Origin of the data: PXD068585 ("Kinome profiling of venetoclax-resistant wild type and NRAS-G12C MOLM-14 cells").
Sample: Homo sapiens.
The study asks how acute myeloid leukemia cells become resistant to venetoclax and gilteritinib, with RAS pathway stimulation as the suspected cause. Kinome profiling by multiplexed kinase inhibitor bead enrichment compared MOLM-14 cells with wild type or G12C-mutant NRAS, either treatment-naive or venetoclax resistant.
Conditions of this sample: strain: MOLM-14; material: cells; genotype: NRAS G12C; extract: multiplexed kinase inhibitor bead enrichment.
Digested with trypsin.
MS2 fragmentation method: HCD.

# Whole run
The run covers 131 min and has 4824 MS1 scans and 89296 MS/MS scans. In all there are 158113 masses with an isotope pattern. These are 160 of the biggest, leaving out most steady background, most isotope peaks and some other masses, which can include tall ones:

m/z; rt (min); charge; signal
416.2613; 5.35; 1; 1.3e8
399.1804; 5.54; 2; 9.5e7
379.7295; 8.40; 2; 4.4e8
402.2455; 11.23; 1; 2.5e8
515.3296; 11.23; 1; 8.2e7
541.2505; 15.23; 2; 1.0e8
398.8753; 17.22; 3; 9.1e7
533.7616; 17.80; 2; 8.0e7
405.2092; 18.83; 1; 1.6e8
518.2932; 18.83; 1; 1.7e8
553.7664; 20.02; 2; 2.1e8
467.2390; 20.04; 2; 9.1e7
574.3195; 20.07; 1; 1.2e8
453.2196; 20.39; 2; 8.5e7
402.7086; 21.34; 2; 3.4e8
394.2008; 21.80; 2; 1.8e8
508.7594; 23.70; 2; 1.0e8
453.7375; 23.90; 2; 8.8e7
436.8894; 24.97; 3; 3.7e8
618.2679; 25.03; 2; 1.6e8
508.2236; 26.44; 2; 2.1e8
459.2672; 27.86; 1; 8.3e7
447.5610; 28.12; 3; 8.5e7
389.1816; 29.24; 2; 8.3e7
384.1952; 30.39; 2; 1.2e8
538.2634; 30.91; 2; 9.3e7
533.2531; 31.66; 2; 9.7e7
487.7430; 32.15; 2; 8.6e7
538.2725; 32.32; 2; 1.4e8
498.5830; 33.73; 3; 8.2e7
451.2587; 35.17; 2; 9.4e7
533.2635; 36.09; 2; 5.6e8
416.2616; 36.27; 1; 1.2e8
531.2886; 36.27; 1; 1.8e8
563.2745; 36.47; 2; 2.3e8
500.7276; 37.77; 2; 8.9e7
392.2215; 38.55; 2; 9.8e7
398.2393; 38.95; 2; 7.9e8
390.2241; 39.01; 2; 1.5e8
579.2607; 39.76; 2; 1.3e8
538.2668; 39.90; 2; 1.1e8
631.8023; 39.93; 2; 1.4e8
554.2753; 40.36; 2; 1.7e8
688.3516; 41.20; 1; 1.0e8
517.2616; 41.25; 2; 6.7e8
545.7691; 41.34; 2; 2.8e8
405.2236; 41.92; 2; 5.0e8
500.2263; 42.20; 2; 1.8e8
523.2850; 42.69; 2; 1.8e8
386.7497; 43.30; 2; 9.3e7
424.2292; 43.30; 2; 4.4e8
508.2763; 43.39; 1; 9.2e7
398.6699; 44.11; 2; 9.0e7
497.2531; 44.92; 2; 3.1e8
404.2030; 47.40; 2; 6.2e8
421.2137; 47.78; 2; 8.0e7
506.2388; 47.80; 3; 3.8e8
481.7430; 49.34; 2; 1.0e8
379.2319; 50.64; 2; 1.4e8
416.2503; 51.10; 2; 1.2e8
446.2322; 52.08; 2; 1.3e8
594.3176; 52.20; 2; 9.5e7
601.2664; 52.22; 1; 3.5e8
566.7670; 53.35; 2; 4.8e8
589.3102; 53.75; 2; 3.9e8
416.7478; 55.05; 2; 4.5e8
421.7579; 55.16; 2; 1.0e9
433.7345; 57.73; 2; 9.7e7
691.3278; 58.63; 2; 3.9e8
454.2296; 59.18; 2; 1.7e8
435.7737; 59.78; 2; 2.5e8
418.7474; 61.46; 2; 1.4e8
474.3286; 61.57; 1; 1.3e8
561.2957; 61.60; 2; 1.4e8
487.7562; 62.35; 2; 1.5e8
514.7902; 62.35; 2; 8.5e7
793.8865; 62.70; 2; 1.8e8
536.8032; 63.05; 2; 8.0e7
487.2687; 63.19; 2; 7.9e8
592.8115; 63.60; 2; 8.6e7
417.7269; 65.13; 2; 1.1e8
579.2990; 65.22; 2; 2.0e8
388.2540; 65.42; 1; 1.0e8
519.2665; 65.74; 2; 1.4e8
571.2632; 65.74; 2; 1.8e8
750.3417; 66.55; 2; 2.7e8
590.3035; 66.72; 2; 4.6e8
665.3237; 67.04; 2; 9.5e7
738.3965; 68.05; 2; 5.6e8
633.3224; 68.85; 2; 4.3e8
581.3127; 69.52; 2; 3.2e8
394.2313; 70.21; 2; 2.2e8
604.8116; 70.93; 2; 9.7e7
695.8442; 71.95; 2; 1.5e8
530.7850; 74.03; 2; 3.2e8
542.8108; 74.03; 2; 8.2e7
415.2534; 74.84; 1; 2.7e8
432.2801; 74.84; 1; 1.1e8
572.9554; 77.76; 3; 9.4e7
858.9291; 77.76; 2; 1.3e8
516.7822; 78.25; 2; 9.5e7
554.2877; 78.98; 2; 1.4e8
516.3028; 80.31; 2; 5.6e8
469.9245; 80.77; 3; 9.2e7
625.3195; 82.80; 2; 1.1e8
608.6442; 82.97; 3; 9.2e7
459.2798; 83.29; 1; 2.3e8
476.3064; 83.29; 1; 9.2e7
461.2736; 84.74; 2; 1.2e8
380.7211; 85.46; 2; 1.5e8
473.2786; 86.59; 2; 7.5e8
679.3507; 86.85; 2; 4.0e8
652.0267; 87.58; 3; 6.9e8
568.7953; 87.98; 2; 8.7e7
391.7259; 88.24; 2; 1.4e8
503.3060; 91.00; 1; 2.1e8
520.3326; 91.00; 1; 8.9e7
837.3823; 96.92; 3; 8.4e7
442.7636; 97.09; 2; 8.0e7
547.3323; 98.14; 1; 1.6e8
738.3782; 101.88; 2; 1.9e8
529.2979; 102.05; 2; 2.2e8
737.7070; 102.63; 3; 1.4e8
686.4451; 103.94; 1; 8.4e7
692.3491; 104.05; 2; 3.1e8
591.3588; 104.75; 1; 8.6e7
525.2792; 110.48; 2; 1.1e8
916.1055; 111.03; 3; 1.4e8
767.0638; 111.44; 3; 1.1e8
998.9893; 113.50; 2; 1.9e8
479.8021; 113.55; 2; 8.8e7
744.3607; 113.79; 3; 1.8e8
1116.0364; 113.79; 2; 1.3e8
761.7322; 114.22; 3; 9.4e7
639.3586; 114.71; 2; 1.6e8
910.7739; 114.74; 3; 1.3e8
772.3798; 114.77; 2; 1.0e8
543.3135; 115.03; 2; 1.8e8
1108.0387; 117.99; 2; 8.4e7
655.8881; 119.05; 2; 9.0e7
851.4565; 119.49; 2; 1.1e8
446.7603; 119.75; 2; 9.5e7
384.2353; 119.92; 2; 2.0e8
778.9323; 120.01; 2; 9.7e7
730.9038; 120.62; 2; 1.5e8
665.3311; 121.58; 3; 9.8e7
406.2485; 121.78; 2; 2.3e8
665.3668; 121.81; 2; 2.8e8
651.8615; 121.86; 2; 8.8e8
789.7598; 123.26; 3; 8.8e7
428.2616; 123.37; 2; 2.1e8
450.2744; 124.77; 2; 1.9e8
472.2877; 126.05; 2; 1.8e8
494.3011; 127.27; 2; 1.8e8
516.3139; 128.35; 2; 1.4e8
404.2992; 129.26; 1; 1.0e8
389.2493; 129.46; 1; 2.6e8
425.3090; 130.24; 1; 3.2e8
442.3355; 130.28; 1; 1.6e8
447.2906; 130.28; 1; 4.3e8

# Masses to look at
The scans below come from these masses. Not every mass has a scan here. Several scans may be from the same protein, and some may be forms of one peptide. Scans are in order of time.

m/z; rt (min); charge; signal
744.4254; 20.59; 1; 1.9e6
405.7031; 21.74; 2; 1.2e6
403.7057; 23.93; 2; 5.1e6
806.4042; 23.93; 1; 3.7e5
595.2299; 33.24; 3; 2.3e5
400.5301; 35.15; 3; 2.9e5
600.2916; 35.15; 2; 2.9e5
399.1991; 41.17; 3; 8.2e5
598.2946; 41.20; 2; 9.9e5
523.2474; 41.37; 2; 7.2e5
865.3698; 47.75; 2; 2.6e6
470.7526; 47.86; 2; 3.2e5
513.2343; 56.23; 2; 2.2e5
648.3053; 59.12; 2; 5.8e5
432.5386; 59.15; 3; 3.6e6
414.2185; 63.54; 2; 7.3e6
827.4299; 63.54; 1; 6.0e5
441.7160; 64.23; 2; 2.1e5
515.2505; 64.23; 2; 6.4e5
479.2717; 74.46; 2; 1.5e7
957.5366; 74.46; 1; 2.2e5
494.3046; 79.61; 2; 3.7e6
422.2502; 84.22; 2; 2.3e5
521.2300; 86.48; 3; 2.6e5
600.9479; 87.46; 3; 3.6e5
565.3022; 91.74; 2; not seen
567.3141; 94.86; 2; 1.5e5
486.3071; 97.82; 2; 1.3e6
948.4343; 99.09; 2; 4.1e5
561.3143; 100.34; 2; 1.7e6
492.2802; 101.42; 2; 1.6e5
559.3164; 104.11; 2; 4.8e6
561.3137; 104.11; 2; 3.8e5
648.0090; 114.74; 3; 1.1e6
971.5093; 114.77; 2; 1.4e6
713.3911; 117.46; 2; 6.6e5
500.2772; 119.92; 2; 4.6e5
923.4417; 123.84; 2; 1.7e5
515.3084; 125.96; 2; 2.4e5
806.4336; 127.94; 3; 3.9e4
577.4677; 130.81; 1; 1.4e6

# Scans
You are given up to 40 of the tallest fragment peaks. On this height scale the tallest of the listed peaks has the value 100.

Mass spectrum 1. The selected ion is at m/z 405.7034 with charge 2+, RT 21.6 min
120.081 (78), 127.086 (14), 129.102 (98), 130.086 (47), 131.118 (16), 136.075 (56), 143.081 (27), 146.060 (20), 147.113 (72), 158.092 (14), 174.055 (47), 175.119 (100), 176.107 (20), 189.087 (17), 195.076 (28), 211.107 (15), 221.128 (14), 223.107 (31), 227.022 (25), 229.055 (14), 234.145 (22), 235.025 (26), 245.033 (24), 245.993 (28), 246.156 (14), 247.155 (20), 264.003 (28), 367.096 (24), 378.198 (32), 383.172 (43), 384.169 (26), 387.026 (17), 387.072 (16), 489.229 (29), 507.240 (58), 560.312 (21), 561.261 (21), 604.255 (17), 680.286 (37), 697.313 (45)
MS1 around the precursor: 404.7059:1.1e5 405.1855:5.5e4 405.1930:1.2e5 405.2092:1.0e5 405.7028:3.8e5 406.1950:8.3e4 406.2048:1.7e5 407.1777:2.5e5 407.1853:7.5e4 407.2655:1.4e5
Call: IW(kyn)EGSSK, 90%
From: Protein kinase C delta type (PRKCD, Q05655)
Peak identities:
- y1, 147.113
- y2, 234.145
- y4, 378.198
- y5, 507.240
- y6, 697.313
- y1-H2O, 129.102
- y1-NH3, 130.086
- y5-H2O, 489.229
- y6-NH3, 680.286

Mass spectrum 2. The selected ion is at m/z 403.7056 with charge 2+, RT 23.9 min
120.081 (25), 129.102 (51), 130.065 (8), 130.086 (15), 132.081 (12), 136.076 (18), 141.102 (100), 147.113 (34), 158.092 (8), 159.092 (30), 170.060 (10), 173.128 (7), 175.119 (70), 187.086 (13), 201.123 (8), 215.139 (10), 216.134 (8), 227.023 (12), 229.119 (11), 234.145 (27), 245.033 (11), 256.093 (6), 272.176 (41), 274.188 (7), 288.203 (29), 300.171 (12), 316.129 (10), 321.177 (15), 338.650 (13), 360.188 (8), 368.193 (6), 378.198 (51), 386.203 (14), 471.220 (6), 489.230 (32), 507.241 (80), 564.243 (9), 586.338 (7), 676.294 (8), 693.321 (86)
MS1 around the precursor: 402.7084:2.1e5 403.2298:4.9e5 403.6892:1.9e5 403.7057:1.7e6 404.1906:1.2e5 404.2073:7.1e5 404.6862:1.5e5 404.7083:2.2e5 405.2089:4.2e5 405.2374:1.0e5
Compared with scan 1, the neutral mass is about 4.00 Da lighter. Shared peaks include scan 1's y1, y2, y4 and y5. Moved by the same mass: scan 1's y6 to 693.321.
Call: IWEGSSK, 99%
From: Protein kinase C delta type (PRKCD, Q05655)
Peak identities:
- y1, 147.113
- y2, 234.145
- y3, 321.177
- y4, 378.198
- y5, 507.241
- y6, 693.321
- b2, 300.171
- y1-H2O, 129.102
- y1-NH3, 130.086
- y2-H2O, 216.134
- y4-H2O, 360.188
- y5-H2O, 489.230
- y6-NH3, 676.294
- y6-NH3++, 338.650
- a2, 272.176
- int(WE), 316.129
- W immonium, 159.092

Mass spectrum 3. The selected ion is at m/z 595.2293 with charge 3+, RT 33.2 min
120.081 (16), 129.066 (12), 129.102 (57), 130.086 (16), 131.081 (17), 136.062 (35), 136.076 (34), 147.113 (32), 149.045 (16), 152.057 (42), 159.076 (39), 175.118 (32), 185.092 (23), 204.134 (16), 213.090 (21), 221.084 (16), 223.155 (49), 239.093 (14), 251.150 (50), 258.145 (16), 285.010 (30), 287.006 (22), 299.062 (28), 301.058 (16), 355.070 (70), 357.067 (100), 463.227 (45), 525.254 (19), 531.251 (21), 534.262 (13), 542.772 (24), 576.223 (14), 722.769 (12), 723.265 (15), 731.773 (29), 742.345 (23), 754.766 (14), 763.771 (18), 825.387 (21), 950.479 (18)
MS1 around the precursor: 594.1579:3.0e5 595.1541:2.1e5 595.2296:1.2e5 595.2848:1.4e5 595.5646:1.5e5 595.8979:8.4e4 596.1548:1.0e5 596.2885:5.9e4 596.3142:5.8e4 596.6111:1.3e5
Call: TGVAGEDM(ox)QDNSGTYGK with a calcium ion in place of two protons (+37.947 Da); the site is not settled, 40% / anything else, 60%
From: Protein kinase C delta type (PRKCD, Q05655), if the peptide is right
Peak identities:
- y1, 147.113
- y2, 204.134
- y14++, 763.771
- b2, 159.076
- b3, 258.145
- y1-H2O, 129.102
- y1-NH3, 130.086
- y14-CH4SO++, 731.773
- y14-H2O++, 754.766
- a2, 131.081
- Y immonium, 136.076

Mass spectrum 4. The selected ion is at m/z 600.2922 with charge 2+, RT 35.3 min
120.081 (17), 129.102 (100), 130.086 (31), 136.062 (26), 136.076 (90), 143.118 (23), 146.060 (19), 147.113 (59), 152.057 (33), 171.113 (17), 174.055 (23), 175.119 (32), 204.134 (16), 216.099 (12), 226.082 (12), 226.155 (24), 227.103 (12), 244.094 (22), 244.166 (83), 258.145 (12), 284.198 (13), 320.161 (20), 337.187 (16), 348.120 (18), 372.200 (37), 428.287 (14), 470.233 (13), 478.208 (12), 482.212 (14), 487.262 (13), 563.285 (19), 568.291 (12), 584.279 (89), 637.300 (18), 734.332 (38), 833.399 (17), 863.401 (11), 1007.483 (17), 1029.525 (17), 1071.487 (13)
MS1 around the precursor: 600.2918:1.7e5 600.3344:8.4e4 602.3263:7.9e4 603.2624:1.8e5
Call: KPTM(ox)YPEW(kyn)K, 90%
From: Protein kinase C delta type (PRKCD, Q05655)
Peak identities:
- y1, 147.113
- y2, 337.187
- y4, 563.285
- y8, 1071.487
- b2, 226.155
- b5, 637.300
- b7, 863.401
- y1-H2O, 129.102
- y1-NH3, 130.086
- y2-NH3, 320.161
- y8-CH4SO, 1007.483
- prec-CH4SO++, 568.291
- Y immonium, 136.076

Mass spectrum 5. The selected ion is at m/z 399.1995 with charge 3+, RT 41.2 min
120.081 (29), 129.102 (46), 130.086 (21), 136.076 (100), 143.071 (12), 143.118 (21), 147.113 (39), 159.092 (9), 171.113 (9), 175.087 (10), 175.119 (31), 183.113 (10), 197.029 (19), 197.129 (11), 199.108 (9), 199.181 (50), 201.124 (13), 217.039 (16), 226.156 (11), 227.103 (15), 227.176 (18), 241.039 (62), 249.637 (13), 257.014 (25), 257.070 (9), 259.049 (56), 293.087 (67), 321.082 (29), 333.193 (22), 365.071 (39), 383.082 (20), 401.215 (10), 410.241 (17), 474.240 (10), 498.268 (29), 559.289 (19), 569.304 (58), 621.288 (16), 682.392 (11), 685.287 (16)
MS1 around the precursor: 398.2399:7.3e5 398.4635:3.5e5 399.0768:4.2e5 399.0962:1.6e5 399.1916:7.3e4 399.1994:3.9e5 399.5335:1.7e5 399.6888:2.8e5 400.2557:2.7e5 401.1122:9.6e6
Relative to scan 4, this peptide measures about 3.99 Da lighter. Recurring here: that scan's b2 and y1. Shifted by that mass: that scan's y2 to 333.193, y4 to 559.289.
Call: KPTM(ox)YPEWK, 99%
From: Protein kinase C delta type (PRKCD, Q05655)
Peak identities:
- y1, 147.113
- y2, 333.193
- y4, 559.289
- b2, 226.156
- b4, 474.240
- y1-H2O, 129.102
- y1-NH3, 130.086
- b4-CH4SO, 410.241
- Y immonium, 136.076
- W immonium, 159.092

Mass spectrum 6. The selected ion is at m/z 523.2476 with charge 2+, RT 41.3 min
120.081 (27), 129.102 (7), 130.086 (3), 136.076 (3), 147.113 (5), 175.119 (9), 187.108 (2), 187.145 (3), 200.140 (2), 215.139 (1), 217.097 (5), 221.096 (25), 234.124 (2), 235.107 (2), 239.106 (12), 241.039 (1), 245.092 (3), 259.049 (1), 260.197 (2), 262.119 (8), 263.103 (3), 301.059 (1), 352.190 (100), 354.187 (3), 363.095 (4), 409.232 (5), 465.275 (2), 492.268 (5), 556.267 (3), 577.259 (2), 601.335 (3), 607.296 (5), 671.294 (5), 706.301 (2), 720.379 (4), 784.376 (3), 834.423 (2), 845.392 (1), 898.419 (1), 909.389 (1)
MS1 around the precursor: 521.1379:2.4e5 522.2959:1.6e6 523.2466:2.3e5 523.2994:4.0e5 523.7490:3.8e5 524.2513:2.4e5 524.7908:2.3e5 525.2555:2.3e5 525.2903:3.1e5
Call: FNIDM(ox)PHR, 99%
From: Protein kinase C delta type (PRKCD, Q05655)
Peak identities:
- y1, 175.119
- y3, 409.232
- y4, 556.267
- y5, 671.294
- y6, 784.376
- y7, 898.419
- b2, 262.119
- y4-CH4SO, 492.268
- y5-CH4SO, 607.296
- y6-CH4SO, 720.379
- y7-CH4SO, 834.423
- b2-NH3, 245.092
- a2, 234.124
- F immonium, 120.081

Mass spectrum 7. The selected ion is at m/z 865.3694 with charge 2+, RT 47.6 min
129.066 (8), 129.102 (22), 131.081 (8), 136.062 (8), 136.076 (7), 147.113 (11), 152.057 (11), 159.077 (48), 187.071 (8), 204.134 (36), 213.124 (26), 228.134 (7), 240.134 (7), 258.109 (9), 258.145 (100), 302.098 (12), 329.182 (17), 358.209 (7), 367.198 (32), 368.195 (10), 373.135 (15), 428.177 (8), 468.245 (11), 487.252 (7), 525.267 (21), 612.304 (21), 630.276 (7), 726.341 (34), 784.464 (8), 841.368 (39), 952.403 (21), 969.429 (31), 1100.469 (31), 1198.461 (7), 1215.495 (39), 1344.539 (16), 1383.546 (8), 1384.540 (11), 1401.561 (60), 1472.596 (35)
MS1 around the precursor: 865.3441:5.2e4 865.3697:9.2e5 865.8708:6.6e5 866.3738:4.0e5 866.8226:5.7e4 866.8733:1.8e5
Call: TGVAGEDMQDNSGTYGK, 99%
From: Protein kinase C delta type (PRKCD, Q05655)
Peak identities:
- y1, 147.113
- y2, 204.134
- y3, 367.198
- y4, 468.245
- y5, 525.267
- y6, 612.304
- y7, 726.341
- y8, 841.368
- y9, 969.429
- y10, 1100.469
- y11, 1215.495
- y12, 1344.539
- y13, 1401.561
- y14, 1472.596
- b2, 159.077
- b3, 258.145
- b4, 329.182
- b7, 630.276
- y1-H2O, 129.102
- y9-NH3, 952.403
- y11-NH3, 1198.461
- y13-H2O, 1383.546
- y13-NH3, 1384.540
- b3-H2O, 240.134
- b5-H2O, 368.195
- a2, 131.081
- int(AG), 129.066
- int(GE), 187.071
- int(GVA), 228.134
- int(AGE), 258.109
- int(GED), 302.098
- int(AGED), 373.135
- Y immonium, 136.076

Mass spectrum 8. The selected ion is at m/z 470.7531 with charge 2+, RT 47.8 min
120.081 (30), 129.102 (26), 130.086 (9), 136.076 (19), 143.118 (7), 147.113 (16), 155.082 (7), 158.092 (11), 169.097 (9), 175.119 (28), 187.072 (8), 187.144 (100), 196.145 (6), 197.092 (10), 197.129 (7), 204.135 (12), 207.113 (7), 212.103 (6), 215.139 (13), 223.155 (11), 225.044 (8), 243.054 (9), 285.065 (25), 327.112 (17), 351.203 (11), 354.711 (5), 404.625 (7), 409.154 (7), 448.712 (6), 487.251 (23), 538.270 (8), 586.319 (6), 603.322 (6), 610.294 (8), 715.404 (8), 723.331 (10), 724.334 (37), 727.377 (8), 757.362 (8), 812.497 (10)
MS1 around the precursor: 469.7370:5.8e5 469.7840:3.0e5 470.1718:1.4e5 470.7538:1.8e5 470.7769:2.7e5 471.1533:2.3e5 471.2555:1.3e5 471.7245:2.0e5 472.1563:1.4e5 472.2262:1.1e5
Call: GRFELYR, 95%
From: Protein kinase C delta type (PRKCD, Q05655)
Peak identities:
- y1, 175.119
- y5, 727.377
- b5, 603.322
- y1-NH3, 158.092
- F immonium, 120.081
- Y immonium, 136.076

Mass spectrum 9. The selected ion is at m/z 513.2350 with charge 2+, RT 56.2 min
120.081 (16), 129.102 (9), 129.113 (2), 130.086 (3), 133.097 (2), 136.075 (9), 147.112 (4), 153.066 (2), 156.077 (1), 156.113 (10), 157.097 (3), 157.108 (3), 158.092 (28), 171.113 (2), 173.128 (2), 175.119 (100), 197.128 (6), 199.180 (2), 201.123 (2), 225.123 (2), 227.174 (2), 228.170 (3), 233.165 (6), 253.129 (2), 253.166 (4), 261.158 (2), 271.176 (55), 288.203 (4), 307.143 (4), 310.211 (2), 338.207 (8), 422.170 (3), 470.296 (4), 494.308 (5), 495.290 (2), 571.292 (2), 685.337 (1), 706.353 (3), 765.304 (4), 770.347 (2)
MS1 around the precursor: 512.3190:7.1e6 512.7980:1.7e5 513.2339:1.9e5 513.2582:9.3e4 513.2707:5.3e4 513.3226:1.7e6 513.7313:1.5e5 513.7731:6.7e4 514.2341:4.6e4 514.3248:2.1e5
Call: FLEDVDC(cam)K, 70% / anything else, 30%
From: Protein kinase C delta type (PRKCD, Q05655), if the peptide is right
Peak identities:
- y1, 147.112
- y2, 307.143
- y3, 422.170
- y6, 765.304
- b2, 261.158
- y1-H2O, 129.102
- y1-NH3, 130.086
- a2, 233.165
- F immonium, 120.081

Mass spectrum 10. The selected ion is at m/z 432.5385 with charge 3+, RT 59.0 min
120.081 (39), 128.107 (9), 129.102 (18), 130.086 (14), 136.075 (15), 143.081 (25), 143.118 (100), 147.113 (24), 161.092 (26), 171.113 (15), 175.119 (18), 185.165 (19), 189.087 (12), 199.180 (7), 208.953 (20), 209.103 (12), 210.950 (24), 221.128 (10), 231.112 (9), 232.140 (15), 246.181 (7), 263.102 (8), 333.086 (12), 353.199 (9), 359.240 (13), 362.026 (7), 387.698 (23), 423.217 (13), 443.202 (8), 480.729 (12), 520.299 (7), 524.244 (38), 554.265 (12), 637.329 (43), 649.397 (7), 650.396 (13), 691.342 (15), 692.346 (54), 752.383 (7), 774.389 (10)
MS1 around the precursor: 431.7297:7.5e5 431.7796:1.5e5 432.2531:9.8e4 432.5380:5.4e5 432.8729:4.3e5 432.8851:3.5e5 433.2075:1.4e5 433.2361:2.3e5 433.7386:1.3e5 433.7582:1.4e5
Call: STFDAHIYEGR, 99%
From: Protein kinase C delta type (PRKCD, Q05655)
Peak identities:
- y1, 175.119
- y2, 232.140
- y4, 524.244
- y5, 637.329
- y6, 774.389
- y6++, 387.698
- y7++, 423.217
- y8++, 480.729
- y9++, 554.265
- b2, 189.087
- a2, 161.092
- F immonium, 120.081
- Y immonium, 136.075

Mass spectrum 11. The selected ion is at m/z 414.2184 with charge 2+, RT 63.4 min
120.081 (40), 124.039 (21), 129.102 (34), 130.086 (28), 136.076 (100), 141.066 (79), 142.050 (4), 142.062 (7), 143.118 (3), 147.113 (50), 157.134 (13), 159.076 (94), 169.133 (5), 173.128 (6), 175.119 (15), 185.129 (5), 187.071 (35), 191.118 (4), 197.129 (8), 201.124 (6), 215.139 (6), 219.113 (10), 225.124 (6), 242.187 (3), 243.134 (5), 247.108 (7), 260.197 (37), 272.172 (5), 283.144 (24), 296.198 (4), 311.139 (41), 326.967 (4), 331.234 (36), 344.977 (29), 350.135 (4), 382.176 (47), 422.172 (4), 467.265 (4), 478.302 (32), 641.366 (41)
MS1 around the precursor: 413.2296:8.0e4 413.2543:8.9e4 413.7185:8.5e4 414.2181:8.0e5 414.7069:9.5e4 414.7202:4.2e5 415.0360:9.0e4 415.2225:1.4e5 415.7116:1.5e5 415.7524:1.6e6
Call: GEYFAIK, 95%
From: Protein kinase C delta type (PRKCD, Q05655)
Peak identities:
- y1, 147.113
- y2, 260.197
- y3, 331.234
- y4, 478.302
- y5, 641.366
- b2, 187.071
- b3, 350.135
- y1-H2O, 129.102
- y1-NH3, 130.086
- y2-H2O, 242.187
- a2, 159.076
- int(AI-CO), 157.134
- int(AI), 185.129
- int(FA-CO), 191.118
- int(FA), 219.113
- int(YF-CO), 283.144
- int(YF), 311.139
- int(YFA), 382.176
- F immonium, 120.081
- Y immonium, 136.076

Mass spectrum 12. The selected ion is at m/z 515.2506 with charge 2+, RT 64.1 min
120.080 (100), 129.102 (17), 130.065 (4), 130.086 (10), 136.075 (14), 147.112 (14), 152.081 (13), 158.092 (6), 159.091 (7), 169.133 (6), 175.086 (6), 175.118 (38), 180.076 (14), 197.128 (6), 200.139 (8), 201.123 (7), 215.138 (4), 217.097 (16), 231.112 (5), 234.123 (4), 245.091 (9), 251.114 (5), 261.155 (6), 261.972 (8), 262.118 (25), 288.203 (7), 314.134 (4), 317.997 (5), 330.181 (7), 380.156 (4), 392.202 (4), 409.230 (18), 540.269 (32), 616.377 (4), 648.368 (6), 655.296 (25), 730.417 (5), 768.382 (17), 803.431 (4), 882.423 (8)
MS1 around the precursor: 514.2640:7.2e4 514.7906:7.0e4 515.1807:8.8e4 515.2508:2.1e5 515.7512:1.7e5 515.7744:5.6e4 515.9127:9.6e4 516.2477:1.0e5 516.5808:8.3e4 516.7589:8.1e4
Compared with scan 6, the neutral mass is about 15.99 Da lighter. Shared peaks include that scan's b2, y1 and y3. Moved by the same mass: that scan's y4 to 540.269, y5 to 655.296, y6 to 768.382, y7 to 882.423.
Call: FNIDMPHR, 99%
From: Protein kinase C delta type (PRKCD, Q05655)
Peak identities:
- y1, 175.118
- y3, 409.230
- y4, 540.269
- y5, 655.296
- y6, 768.382
- y7, 882.423
- b2, 262.118
- y1-NH3, 158.092
- y3-NH3, 392.202
- b2-NH3, 245.091
- a2, 234.123
- F immonium, 120.080

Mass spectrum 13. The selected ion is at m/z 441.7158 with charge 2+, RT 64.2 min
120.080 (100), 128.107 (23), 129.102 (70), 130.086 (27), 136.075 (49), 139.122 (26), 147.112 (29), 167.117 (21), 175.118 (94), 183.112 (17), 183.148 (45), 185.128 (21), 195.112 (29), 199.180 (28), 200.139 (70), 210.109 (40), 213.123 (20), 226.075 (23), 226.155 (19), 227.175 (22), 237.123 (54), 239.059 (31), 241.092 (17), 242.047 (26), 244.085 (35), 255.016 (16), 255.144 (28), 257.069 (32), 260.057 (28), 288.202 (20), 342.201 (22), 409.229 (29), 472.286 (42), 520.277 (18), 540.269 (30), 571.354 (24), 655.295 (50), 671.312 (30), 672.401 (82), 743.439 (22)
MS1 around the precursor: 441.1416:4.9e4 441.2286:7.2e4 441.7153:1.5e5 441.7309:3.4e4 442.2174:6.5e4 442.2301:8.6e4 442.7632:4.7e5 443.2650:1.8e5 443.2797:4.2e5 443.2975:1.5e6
Relative to scan 12, the neutral mass is about 147.07 Da lighter. The two peak together, so the shorter may have broken off the longer in the ion source. Shared peaks include that scan's y1, y3, y4 and y5.
Call: NIDMPHR, 98%
From: Protein kinase C delta type (PRKCD, Q05655)
Peak identities:
- y1, 175.118
- y3, 409.229
- y4, 540.269
- y5, 655.295
- a2, 200.139

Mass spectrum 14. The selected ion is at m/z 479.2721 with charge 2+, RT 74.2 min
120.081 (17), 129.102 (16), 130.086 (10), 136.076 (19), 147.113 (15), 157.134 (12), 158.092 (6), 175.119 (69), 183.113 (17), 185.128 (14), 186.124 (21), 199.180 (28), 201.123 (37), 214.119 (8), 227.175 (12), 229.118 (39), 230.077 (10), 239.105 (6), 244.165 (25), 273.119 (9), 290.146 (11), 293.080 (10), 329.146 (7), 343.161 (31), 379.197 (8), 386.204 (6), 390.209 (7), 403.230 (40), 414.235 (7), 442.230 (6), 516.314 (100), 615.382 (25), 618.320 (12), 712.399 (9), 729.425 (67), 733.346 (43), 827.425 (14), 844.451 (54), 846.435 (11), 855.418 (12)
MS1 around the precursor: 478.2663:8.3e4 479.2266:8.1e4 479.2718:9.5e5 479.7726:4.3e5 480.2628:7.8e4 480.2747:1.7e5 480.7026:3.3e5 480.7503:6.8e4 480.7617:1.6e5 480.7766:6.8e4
Call: LDNVLLDR, 99%
From: Protein kinase C delta type (PRKCD, Q05655)
Peak identities:
- y1, 175.119
- y2, 290.146
- y3, 403.230
- y4, 516.314
- y5, 615.382
- y6, 729.425
- y7, 844.451
- b2, 229.118
- b3, 343.161
- b4, 442.230
- y1-NH3, 158.092
- y2-NH3, 273.119
- y3-NH3, 386.204
- y6-NH3, 712.399
- y7-NH3, 827.425
- a2, 201.123
- a4, 414.235
- int(NV-CO), 186.124
- int(LL-CO), 199.180
- int(NV), 214.119
- int(LL), 227.175
- int(DN), 230.077
- int(DNV), 329.146

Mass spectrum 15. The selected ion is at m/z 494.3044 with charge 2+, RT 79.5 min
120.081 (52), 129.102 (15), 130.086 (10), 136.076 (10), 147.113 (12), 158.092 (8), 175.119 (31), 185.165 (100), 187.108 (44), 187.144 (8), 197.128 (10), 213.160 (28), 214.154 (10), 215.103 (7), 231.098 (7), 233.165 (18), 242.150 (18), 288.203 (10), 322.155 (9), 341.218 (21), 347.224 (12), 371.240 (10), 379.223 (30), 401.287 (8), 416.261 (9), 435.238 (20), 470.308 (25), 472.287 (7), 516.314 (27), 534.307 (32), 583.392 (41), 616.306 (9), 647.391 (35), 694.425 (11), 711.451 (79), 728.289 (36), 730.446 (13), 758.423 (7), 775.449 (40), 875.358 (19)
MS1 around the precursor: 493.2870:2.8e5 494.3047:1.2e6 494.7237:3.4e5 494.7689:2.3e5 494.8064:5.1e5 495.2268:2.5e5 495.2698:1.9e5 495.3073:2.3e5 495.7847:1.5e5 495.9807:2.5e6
Call: VIQIVLM(ox)R, 99%
From: Protein kinase C delta type (PRKCD, Q05655)
Peak identities:
- y1, 175.119
- y2, 322.155
- y3, 435.238
- y4, 534.307
- y5, 647.391
- y6, 775.449
- b2, 213.160
- b3, 341.218
- y1-NH3, 158.092
- y3-CH4SO, 371.240
- y4-CH4SO, 470.308
- y5-CH4SO, 583.392
- y6-CH4SO, 711.451
- y6-NH3, 758.423
- a2, 185.165

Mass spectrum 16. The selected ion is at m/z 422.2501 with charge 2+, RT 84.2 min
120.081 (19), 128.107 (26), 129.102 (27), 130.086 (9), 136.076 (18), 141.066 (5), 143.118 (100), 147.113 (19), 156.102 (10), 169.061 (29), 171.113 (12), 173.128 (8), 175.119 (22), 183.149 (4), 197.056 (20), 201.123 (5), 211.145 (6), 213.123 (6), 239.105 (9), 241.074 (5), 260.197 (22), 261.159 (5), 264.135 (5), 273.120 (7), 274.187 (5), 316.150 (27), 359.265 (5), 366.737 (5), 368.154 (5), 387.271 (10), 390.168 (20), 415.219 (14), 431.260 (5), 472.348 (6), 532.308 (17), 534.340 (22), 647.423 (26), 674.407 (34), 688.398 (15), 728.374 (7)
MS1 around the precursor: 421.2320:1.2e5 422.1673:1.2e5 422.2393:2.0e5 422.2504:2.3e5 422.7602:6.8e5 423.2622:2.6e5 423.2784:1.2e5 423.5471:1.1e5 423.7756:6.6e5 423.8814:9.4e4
Call: (ac)-LGVTGNIK, 85% / anything else, 15%
From: Protein kinase C delta type (PRKCD, Q05655)
Peak identities:
- y1, 147.113
- y2, 260.197
- y4, 431.260
- y5, 532.308
- y7, 688.398
- b1, 156.102
- b2, 213.123
- y1-H2O, 129.102
- y1-NH3, 130.086
- a1, 128.107
- int(TGN), 273.120

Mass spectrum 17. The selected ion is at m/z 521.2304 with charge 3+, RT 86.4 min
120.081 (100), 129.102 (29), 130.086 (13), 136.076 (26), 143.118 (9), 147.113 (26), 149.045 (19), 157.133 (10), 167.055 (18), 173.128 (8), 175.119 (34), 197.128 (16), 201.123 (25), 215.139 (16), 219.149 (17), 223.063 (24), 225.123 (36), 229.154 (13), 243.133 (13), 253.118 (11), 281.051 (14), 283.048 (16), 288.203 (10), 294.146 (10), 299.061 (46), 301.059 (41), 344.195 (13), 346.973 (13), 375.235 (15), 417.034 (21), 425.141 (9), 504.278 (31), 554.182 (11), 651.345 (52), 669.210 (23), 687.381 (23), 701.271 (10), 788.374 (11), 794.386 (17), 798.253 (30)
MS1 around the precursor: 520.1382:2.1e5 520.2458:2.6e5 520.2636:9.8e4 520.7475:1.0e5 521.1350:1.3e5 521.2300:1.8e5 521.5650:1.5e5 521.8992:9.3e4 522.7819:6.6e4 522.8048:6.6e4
Call: HGDDEDELFESIR, 99%
From: Protein kinase C delta type (PRKCD, Q05655)
Peak identities:
- y1, 175.119
- y2, 288.203
- y3, 375.235
- y4, 504.278
- y5, 651.345
- b4, 425.141
- b5, 554.182
- b6, 669.210
- b7, 798.253
- F immonium, 120.081

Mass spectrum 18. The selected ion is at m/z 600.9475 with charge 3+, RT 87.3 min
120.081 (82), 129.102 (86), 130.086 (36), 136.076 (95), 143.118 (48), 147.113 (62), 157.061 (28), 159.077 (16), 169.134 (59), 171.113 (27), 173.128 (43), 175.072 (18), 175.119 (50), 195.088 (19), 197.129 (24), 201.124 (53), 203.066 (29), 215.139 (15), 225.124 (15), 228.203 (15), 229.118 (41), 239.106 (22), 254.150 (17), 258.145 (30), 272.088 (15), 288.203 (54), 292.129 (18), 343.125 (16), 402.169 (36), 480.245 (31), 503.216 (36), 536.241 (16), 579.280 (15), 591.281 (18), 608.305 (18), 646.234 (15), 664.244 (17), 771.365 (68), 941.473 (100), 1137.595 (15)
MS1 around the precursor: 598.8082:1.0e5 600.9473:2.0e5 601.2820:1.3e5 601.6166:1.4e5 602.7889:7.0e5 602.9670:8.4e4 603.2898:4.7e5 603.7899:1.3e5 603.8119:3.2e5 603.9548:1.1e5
Call: SDSASSEPVGIYQGFEK, 90%
From: Protein kinase C delta type (PRKCD, Q05655)
Peak identities:
- y1, 147.113
- y4, 480.245
- y5, 608.305
- y6, 771.365
- y8, 941.473
- y10, 1137.595
- b2, 203.066
- b7, 664.244
- y1-H2O, 129.102
- y1-NH3, 130.086
- y2-H2O, 258.145
- y5-NH3, 591.281
- b3-H2O, 272.088
- b4-H2O, 343.125
- b7-H2O, 646.234
- a2, 175.072
- int(GI-CO), 143.118
- int(SA), 159.077
- int(PV-CO), 169.134
- int(GI), 171.113
- int(PV), 197.129
- int(PVG), 254.150
- int(YQ), 292.129
- F immonium, 120.081
- Y immonium, 136.076

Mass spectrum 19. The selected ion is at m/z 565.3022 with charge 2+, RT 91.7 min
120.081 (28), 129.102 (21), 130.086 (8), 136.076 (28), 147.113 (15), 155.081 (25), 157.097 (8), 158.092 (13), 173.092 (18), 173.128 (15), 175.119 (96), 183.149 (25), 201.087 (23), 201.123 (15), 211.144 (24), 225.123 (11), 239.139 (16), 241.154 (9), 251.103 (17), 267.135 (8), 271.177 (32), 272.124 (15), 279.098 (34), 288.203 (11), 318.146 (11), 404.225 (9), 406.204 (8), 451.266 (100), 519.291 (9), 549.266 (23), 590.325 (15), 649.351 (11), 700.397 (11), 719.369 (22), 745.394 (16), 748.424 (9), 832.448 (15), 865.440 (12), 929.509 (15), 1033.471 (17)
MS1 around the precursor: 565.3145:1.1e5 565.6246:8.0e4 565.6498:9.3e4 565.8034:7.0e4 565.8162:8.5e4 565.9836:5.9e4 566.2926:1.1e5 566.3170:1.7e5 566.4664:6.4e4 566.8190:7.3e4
Call: AEALNQVTQR, 99%
From: Protein kinase C delta type (PRKCD, Q05655)
Peak identities:
- y1, 175.119
- y3, 404.225
- y6, 745.394
- y8, 929.509
- b2, 201.087
- b3, 272.124
- y1-NH3, 158.092
- a2, 173.092

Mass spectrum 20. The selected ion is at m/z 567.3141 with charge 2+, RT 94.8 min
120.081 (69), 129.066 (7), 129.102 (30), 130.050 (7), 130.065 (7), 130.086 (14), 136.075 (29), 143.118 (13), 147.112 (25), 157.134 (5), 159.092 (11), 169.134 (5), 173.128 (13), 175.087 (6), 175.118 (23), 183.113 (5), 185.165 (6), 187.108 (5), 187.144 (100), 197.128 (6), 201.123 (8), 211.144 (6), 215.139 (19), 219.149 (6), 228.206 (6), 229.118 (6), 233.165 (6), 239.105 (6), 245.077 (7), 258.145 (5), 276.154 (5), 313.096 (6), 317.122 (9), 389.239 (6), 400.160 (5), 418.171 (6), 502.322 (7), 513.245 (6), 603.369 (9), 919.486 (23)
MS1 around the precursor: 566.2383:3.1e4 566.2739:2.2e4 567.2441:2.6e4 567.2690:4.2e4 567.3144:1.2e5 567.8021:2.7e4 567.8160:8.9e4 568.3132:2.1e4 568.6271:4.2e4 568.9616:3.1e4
Call: TINW(ox)TLLEK, 75% / anything else, 25%
From: Protein kinase C delta type (PRKCD, Q05655), if the peptide is right
Peak identities:
- y1, 147.112
- y2, 276.154
- y3, 389.239
- y4, 502.322
- y5, 603.369
- y7, 919.486
- b2, 215.139
- y1-H2O, 129.102
- y1-NH3, 130.086
- y2-H2O, 258.145
- b2-H2O, 197.128
- b4-H2O, 513.245
- a2, 187.144
- int(NW(ox)), 317.122
- int(NW(ox)T-H2O), 400.160
- int(NW(ox)T), 418.171
- W immonium, 159.092

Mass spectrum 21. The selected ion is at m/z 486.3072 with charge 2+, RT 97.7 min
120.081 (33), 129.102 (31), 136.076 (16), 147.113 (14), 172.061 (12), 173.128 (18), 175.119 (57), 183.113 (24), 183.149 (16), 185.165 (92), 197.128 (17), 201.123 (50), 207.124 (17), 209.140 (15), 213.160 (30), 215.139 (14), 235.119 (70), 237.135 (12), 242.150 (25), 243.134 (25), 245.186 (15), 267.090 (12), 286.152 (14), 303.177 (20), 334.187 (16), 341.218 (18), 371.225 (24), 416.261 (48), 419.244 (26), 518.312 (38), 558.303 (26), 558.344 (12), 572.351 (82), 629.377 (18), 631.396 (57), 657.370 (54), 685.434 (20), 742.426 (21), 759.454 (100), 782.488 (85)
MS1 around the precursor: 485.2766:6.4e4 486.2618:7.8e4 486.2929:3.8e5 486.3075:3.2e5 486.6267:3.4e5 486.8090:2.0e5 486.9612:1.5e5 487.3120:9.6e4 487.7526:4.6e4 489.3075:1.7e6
Against scan 15, the neutral mass is about 15.99 Da lighter. Shared peaks include that scan's b2, b3 and y1. Shifted by that mass: scan 15's y3 to 419.244, y4 to 518.312, y5 to 631.396, y6 to 759.454.
Call: VIQIVLMR, 99%
From: Protein kinase C delta type (PRKCD, Q05655)
Peak identities:
- y1, 175.119
- y3, 419.244
- y4, 518.312
- y5, 631.396
- y6, 759.454
- b2, 213.160
- b3, 341.218
- y6-NH3, 742.426
- a2, 185.165
Further peaks fit a co-eluting peptide: EVLPHVPLGVIQR [z=3] - y2 303.177, y3 416.261, y5 572.351, y6 685.434, y7 782.488

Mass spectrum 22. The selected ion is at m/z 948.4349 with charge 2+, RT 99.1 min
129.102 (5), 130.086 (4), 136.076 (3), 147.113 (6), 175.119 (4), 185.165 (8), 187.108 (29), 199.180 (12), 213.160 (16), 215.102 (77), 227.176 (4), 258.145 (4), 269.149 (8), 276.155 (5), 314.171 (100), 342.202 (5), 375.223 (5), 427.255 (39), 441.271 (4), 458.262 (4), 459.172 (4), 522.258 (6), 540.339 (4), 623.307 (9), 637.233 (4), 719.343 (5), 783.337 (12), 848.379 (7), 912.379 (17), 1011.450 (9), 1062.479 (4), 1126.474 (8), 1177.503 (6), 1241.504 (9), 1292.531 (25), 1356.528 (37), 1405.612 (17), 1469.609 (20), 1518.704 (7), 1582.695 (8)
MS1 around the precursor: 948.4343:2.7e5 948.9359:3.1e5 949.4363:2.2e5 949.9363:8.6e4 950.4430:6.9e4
Call: DVVLIDDDVEC(cam)TM(ox)VEK, 99%
From: Protein kinase C delta type (PRKCD, Q05655)
Peak identities:
- y1, 147.113
- y2, 276.155
- y3, 375.223
- y4, 522.258
- y5, 623.307
- y6, 783.337
- y7, 912.379
- y8, 1011.450
- y9, 1126.474
- y10, 1241.504
- y11, 1356.528
- y12, 1469.609
- y13, 1582.695
- b2, 215.102
- b3, 314.171
- b4, 427.255
- b5, 540.339
- y1-H2O, 129.102
- y1-NH3, 130.086
- y2-H2O, 258.145
- y4-CH4SO, 458.262
- y6-CH4SO, 719.343
- y7-CH4SO, 848.379
- y9-CH4SO, 1062.479
- y10-CH4SO, 1177.503
- y11-CH4SO, 1292.531
- y12-CH4SO, 1405.612
- y13-CH4SO, 1518.704
- a2, 187.108
- int(VL-CO), 185.165
- int(LI-CO), 199.180
- int(VL), 213.160
- int(LI), 227.176
- int(LID), 342.202
- int(VLID), 441.271
- int(IDDD), 459.172

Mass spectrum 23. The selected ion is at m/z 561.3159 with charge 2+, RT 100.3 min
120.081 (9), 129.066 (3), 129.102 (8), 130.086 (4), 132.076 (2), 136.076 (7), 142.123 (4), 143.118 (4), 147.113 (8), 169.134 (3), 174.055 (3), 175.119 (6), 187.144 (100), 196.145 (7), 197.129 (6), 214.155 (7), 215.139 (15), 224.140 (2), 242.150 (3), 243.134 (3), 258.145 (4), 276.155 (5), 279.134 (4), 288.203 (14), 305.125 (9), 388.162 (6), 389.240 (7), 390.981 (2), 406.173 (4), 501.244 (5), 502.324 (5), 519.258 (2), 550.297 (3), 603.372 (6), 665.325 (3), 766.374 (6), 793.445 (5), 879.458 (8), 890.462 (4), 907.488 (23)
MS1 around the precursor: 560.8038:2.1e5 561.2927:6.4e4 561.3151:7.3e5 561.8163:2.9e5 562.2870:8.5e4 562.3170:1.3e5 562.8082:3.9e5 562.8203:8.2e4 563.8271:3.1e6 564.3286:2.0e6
Call: TINW(kyn)TLLEK, 90%
From: Protein kinase C delta type (PRKCD, Q05655)
Peak identities:
- y1, 147.113
- y2, 276.155
- y3, 389.240
- y4, 502.324
- y5, 603.372
- y6, 793.445
- y7, 907.488
- b2, 215.139
- b4, 519.258
- y1-H2O, 129.102
- y1-NH3, 130.086
- y2-H2O, 258.145
- y7-NH3, 890.462
- b2-H2O, 197.129
- b4-H2O, 501.244
- a2, 187.144
- int(LE), 243.134
- int(NW(kyn)), 305.125
- int(NW(kyn)T-H2O), 388.162
- int(NW(kyn)T), 406.173

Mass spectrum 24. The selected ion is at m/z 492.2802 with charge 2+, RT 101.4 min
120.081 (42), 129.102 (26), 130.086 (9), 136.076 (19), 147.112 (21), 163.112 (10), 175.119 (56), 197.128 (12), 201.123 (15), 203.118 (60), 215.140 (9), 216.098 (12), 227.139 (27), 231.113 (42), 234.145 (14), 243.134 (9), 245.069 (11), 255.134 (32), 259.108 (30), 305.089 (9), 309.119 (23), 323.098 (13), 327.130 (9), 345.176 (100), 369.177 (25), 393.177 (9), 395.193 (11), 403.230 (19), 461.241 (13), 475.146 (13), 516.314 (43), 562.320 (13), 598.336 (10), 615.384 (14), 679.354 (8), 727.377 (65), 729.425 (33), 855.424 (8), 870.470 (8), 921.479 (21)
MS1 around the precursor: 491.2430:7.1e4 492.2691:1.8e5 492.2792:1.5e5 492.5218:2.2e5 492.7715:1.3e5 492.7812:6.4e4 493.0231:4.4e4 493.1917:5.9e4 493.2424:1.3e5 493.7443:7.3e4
Relative to scan 14, the neutral mass is about 26.02 Da heavier. Recurring here: that scan's y1, y3, y4, y5 and y6. Shifted by that mass: that scan's b2 to 255.134, b3 to 369.177.
Call: (+26)-LDNVLLDR, 75% / anything else, 25%
From: Protein kinase C delta type (PRKCD, Q05655), if the peptide is right
Peak identities:
- y1, 175.119
- y3, 403.230
- y4, 516.314
- y5, 615.384
- y6, 729.425
- b2, 255.134
- b3, 369.177
- a2, 227.139

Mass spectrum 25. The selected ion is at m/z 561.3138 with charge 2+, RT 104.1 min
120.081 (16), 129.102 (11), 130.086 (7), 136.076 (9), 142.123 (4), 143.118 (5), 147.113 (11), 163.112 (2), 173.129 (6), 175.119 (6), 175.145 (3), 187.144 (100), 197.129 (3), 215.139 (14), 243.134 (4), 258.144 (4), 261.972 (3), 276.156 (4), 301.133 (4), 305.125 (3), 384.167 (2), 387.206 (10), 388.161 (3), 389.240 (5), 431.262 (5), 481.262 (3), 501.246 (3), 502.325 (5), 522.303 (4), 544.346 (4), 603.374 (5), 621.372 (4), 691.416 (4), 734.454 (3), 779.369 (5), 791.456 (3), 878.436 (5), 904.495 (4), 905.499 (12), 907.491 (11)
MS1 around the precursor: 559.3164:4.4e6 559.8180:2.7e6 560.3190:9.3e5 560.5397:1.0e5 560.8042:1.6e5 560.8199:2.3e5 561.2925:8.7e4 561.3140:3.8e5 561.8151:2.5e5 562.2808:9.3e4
Same precursor as scan 23, but 4 min later. Shared peaks include scan 23's b2, y1, y2, y3, y4, y5 and y7.
Call: TINW(kyn)TLLEK, 90%
From: Protein kinase C delta type (PRKCD, Q05655)
Peak identities:
- y1, 147.113
- y2, 276.156
- y3, 389.240
- y4, 502.325
- y5, 603.374
- y7, 907.491
- b2, 215.139
- y1-H2O, 129.102
- y1-NH3, 130.086
- y2-H2O, 258.144
- b2-H2O, 197.129
- b4-H2O, 501.246
- a2, 187.144
- int(LE), 243.134
- int(NW(kyn)), 305.125

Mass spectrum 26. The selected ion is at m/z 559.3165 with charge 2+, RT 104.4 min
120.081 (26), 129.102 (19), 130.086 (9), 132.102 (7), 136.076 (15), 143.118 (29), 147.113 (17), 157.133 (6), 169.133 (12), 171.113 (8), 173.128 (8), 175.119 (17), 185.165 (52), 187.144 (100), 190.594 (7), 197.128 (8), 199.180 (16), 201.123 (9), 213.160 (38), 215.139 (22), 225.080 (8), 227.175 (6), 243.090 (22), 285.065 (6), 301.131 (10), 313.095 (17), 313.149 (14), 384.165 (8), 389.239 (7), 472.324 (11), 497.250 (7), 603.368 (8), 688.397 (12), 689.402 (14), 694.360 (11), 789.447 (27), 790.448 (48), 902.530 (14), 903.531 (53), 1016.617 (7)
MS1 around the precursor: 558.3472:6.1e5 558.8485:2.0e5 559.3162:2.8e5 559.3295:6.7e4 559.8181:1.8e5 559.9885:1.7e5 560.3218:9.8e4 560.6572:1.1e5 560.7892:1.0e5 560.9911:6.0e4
Against scan 25, the neutral mass is about 3.99 Da lighter. Recurring here: scan 25's b2, y1, y3 and y5.
Call: TINWTLLEK, 99%
From: Protein kinase C delta type (PRKCD, Q05655)
Peak identities:
- y1, 147.113
- y3, 389.239
- y5, 603.368
- y6, 789.447
- b2, 215.139
- y1-H2O, 129.102
- y1-NH3, 130.086
- b2-H2O, 197.128
- b4-H2O, 497.250
- a2, 187.144

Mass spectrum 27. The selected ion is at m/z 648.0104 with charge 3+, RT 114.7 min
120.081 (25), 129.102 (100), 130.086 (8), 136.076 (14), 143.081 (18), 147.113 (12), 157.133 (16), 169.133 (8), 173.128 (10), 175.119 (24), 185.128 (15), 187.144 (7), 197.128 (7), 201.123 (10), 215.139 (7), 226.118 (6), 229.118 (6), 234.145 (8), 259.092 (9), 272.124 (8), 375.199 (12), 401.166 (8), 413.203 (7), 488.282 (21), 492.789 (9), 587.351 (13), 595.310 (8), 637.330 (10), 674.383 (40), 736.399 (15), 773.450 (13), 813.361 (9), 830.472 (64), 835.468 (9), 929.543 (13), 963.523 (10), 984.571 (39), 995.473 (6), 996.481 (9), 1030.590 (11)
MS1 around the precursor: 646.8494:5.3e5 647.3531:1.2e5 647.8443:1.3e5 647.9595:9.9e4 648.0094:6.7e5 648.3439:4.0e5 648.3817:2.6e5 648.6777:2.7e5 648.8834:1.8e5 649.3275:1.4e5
Call: AAEEPVSEVTVGVSVLAER, 99%
From: Protein kinase C delta type (PRKCD, Q05655)
Peak identities:
- y1, 175.119
- y3, 375.199
- y4, 488.282
- y5, 587.351
- y6, 674.383
- y7, 773.450
- y8, 830.472
- y9, 929.543
- y10, 1030.590
- b2, 143.081
- b3, 272.124
- b4, 401.166
- b8, 813.361
- b10-H2O, 995.473
- int(LA-CO), 157.133
- int(PV-CO), 169.133
- int(VT-CO), 173.128
- int(LA), 185.128
- int(PV), 197.128
- int(VT), 201.123
- int(EV), 229.118
- int(EE), 259.092
- int(EPVS), 413.203

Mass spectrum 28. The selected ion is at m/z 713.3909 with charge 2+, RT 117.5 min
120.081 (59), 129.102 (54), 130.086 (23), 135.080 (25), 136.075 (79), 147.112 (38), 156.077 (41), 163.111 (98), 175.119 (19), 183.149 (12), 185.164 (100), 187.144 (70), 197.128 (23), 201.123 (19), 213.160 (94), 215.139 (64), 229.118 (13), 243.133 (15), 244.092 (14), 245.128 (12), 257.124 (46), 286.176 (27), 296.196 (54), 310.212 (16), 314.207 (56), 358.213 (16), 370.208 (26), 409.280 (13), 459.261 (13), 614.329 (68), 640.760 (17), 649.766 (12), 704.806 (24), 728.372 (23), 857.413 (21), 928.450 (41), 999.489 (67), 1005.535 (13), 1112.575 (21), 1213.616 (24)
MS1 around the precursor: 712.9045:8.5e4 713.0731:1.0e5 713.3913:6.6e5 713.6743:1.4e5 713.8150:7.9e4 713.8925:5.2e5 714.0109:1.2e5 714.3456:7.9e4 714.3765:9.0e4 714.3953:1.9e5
Call: VLTLAAENPFLTH, 99%
From: Protein kinase C delta type (PRKCD, Q05655)
Peak identities:
- y1, 156.077
- y2, 257.124
- y3, 370.208
- y5, 614.329
- y6, 728.372
- y7, 857.413
- y8, 928.450
- y9, 999.489
- y10, 1112.575
- y11, 1213.616
- b2, 213.160
- b3, 314.207
- b3-H2O, 296.196
- b4-H2O, 409.280
- a2, 185.164
- int(LT-CO), 187.144
- int(LT-H2O), 197.128
- int(LT), 215.139
- int(EN), 244.092
- int(PF), 245.128
- int(TLA), 286.176
- int(PFL), 358.213
- int(PFLT), 459.261
- F immonium, 120.081

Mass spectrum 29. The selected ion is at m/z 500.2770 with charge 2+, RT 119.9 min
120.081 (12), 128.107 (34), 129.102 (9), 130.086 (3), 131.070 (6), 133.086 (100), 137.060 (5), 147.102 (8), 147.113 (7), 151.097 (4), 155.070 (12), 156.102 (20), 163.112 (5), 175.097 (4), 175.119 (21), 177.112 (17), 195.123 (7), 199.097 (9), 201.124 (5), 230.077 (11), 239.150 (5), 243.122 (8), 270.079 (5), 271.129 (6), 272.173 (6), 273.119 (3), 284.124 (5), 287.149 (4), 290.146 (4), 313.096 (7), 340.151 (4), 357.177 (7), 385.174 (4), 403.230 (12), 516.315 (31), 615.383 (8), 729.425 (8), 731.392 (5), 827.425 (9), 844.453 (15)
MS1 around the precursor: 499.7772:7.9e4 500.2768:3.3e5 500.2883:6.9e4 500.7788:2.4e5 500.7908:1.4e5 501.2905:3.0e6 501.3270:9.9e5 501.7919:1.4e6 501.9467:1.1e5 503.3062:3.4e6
Relative to scan 14, this peptide measures about 42.01 Da heavier. The peaks in common include that scan's y1, y2, y3, y4, y5, y6 and y7. Shifted by that mass: scan 14's b2 to 271.129, b3 to 385.174.
Call: (ac)-LDNVLLDR, 90%
From: Protein kinase C delta type (PRKCD, Q05655)
Peak identities:
- y1, 175.119
- y2, 290.146
- y3, 403.230
- y4, 516.315
- y5, 615.383
- y6, 729.425
- y7, 844.453
- b1, 156.102
- b2, 271.129
- b3, 385.174
- y2-NH3, 273.119
- y7-NH3, 827.425
- a1, 128.107
- a3, 357.177
- int(DN), 230.077

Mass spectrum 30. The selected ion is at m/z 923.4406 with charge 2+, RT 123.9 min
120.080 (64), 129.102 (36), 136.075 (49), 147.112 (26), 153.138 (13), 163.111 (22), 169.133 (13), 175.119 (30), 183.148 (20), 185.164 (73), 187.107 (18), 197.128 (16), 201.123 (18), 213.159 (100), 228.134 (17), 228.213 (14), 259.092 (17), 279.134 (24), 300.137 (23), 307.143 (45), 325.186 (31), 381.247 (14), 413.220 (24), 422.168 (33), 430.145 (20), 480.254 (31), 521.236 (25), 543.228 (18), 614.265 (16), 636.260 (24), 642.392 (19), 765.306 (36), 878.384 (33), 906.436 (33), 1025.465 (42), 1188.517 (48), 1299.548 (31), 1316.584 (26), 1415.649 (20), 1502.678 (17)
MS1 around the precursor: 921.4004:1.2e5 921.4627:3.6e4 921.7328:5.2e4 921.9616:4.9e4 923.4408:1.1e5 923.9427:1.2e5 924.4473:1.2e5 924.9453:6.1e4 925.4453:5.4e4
Call: VLMSVQYFLEDVDC(cam)K, 99%
From: Protein kinase C delta type (PRKCD, Q05655)
Peak identities:
- y1, 147.112
- y2, 307.143
- y3, 422.168
- y4, 521.236
- y5, 636.260
- y6, 765.306
- y7, 878.384
- y8, 1025.465
- y9, 1188.517
- y10, 1316.584
- y11, 1415.649
- y12, 1502.678
- b2, 213.159
- y1-H2O, 129.102
- y10-NH3, 1299.548
- b4-H2O, 413.220
- a2, 185.164
- int(SV), 187.107
- int(VQ), 228.134
- F immonium, 120.080
- Y immonium, 136.075

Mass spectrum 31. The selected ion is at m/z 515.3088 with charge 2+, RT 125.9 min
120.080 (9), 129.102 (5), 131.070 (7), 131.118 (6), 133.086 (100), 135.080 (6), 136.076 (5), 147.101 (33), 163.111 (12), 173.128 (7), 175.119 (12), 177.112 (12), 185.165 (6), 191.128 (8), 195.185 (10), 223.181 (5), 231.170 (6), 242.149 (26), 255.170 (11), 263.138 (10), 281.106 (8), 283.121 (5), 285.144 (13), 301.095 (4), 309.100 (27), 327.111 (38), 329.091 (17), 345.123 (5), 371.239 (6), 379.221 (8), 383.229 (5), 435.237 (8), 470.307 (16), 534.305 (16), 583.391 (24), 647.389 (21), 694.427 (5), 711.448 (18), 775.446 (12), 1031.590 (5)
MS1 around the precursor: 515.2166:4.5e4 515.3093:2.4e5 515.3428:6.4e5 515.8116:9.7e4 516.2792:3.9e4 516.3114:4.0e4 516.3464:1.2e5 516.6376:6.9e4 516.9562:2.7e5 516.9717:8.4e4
Against scan 15, the neutral mass is about 42.01 Da heavier. Recurring here: scan 15's y1, y3, y4, y5 and y6. Moved by the same mass: scan 15's b2 to 255.170, b3 to 383.229.
Call: (ac)-VIQIVLM(ox)R, 85% / anything else, 15%
From: Protein kinase C delta type (PRKCD, Q05655)
Peak identities:
- y1, 175.119
- y3, 435.237
- y4, 534.305
- y5, 647.389
- y6, 775.446
- b2, 255.170
- b3, 383.229
- y3-CH4SO, 371.239
- y4-CH4SO, 470.307
- y5-CH4SO, 583.391
- y6-CH4SO, 711.448

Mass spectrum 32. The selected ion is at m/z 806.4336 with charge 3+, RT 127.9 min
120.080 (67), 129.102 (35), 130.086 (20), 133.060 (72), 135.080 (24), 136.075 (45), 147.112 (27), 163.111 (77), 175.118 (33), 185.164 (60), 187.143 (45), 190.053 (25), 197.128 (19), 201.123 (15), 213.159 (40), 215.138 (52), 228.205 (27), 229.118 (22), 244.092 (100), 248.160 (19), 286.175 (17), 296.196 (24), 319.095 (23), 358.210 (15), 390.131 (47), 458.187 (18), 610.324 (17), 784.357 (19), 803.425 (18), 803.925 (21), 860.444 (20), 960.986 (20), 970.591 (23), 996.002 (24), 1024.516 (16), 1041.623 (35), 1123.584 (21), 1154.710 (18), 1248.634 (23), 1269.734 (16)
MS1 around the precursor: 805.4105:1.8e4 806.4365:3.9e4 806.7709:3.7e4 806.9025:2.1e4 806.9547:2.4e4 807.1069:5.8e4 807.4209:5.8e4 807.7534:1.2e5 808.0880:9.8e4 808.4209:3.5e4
Call: VLTLAAENPFLTHLIC(cam)TFQTK, 90%
From: Protein kinase C delta type (PRKCD, Q05655)
Peak identities:
- y1, 147.112
- y2, 248.160
- y6, 784.357
- y10, 1248.634
- y13++, 803.425
- y14++, 860.444
- y17++, 996.002
- b2, 213.159
- y1-H2O, 129.102
- y1-NH3, 130.086
- y3-H2O, 358.210
- b3-H2O, 296.196
- a2, 185.164
- int(TLA), 286.175
- F immonium, 120.080
- y13++ isotope, 803.925
Further peaks fit a co-eluting peptide: DQVDIAVQELLQLK [z=2] - b2 244.092, b4 458.187, y8 970.591, y9 1041.623, y10 1154.710, y11 1269.734

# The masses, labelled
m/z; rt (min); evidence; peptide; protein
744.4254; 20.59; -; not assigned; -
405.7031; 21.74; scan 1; IW(kyn)EGSSK; PRKCD
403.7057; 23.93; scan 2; IWEGSSK; PRKCD
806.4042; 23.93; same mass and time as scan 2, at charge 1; IWEGSSK; PRKCD
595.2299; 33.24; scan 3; TGVAGEDM(ox)QDNSGTYGK with a calcium ion in place of two protons (+37.947 Da); the site is not settled (only a guess); PRKCD, if the peptide is right
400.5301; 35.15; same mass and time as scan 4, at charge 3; KPTM(ox)YPEW(kyn)K; PRKCD
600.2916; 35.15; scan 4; KPTM(ox)YPEW(kyn)K; PRKCD
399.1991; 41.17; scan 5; KPTM(ox)YPEWK; PRKCD
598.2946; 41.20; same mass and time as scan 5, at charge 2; KPTM(ox)YPEWK; PRKCD
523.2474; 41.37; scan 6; FNIDM(ox)PHR; PRKCD
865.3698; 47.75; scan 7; TGVAGEDMQDNSGTYGK; PRKCD
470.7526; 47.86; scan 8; GRFELYR; PRKCD
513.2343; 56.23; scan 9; FLEDVDC(cam)K (uncertain); PRKCD, if the peptide is right
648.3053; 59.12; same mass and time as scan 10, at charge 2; STFDAHIYEGR; PRKCD
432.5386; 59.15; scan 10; STFDAHIYEGR; PRKCD
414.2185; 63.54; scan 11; GEYFAIK; PRKCD
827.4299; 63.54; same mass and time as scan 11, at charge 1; GEYFAIK; PRKCD
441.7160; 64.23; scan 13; NIDMPHR; PRKCD
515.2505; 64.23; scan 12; FNIDMPHR; PRKCD
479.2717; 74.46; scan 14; LDNVLLDR; PRKCD
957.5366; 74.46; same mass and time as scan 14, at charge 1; LDNVLLDR; PRKCD
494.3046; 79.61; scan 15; VIQIVLM(ox)R; PRKCD
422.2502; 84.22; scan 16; (ac)-LGVTGNIK; PRKCD
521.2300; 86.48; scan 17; HGDDEDELFESIR; PRKCD
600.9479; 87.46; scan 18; SDSASSEPVGIYQGFEK; PRKCD
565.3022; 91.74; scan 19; AEALNQVTQR; PRKCD
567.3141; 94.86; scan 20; TINW(ox)TLLEK (uncertain); PRKCD, if the peptide is right
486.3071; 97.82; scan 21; VIQIVLMR; PRKCD
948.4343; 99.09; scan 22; DVVLIDDDVEC(cam)TM(ox)VEK; PRKCD
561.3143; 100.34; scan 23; TINW(kyn)TLLEK; PRKCD
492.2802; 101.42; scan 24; (+26)-LDNVLLDR (uncertain); PRKCD, if the peptide is right
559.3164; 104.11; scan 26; TINWTLLEK; PRKCD
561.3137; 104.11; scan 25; TINW(kyn)TLLEK; PRKCD
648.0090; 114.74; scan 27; AAEEPVSEVTVGVSVLAER; PRKCD
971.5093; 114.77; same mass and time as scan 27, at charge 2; AAEEPVSEVTVGVSVLAER; PRKCD
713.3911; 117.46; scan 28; VLTLAAENPFLTH; PRKCD
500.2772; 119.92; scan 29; (ac)-LDNVLLDR; PRKCD
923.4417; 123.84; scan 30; VLMSVQYFLEDVDC(cam)K; PRKCD
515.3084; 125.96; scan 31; (ac)-VIQIVLM(ox)R; PRKCD
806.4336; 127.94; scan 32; VLTLAAENPFLTHLIC(cam)TFQTK; PRKCD
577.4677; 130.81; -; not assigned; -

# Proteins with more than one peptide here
- Scans 1, 2, 4, 5, 6, 7, 8, 10, 11, 12, 13, 14, 15, 16, 17, 18, 19, 21, 22, 23, 25, 26, 27, 28, 29, 30, 31 and 32: 20 peptides of Protein kinase C delta type (PRKCD, Q05655). These scans cover residues 48-94, 114-128, 225-232, 288-297, 302-318, 320-343, 372-378, 383-398, 400-420, 443-449, 476-483, 549-561, 591-598 and 605-613 of its 676 residues. Scans 3, 9, 20 and 24 may belong here too.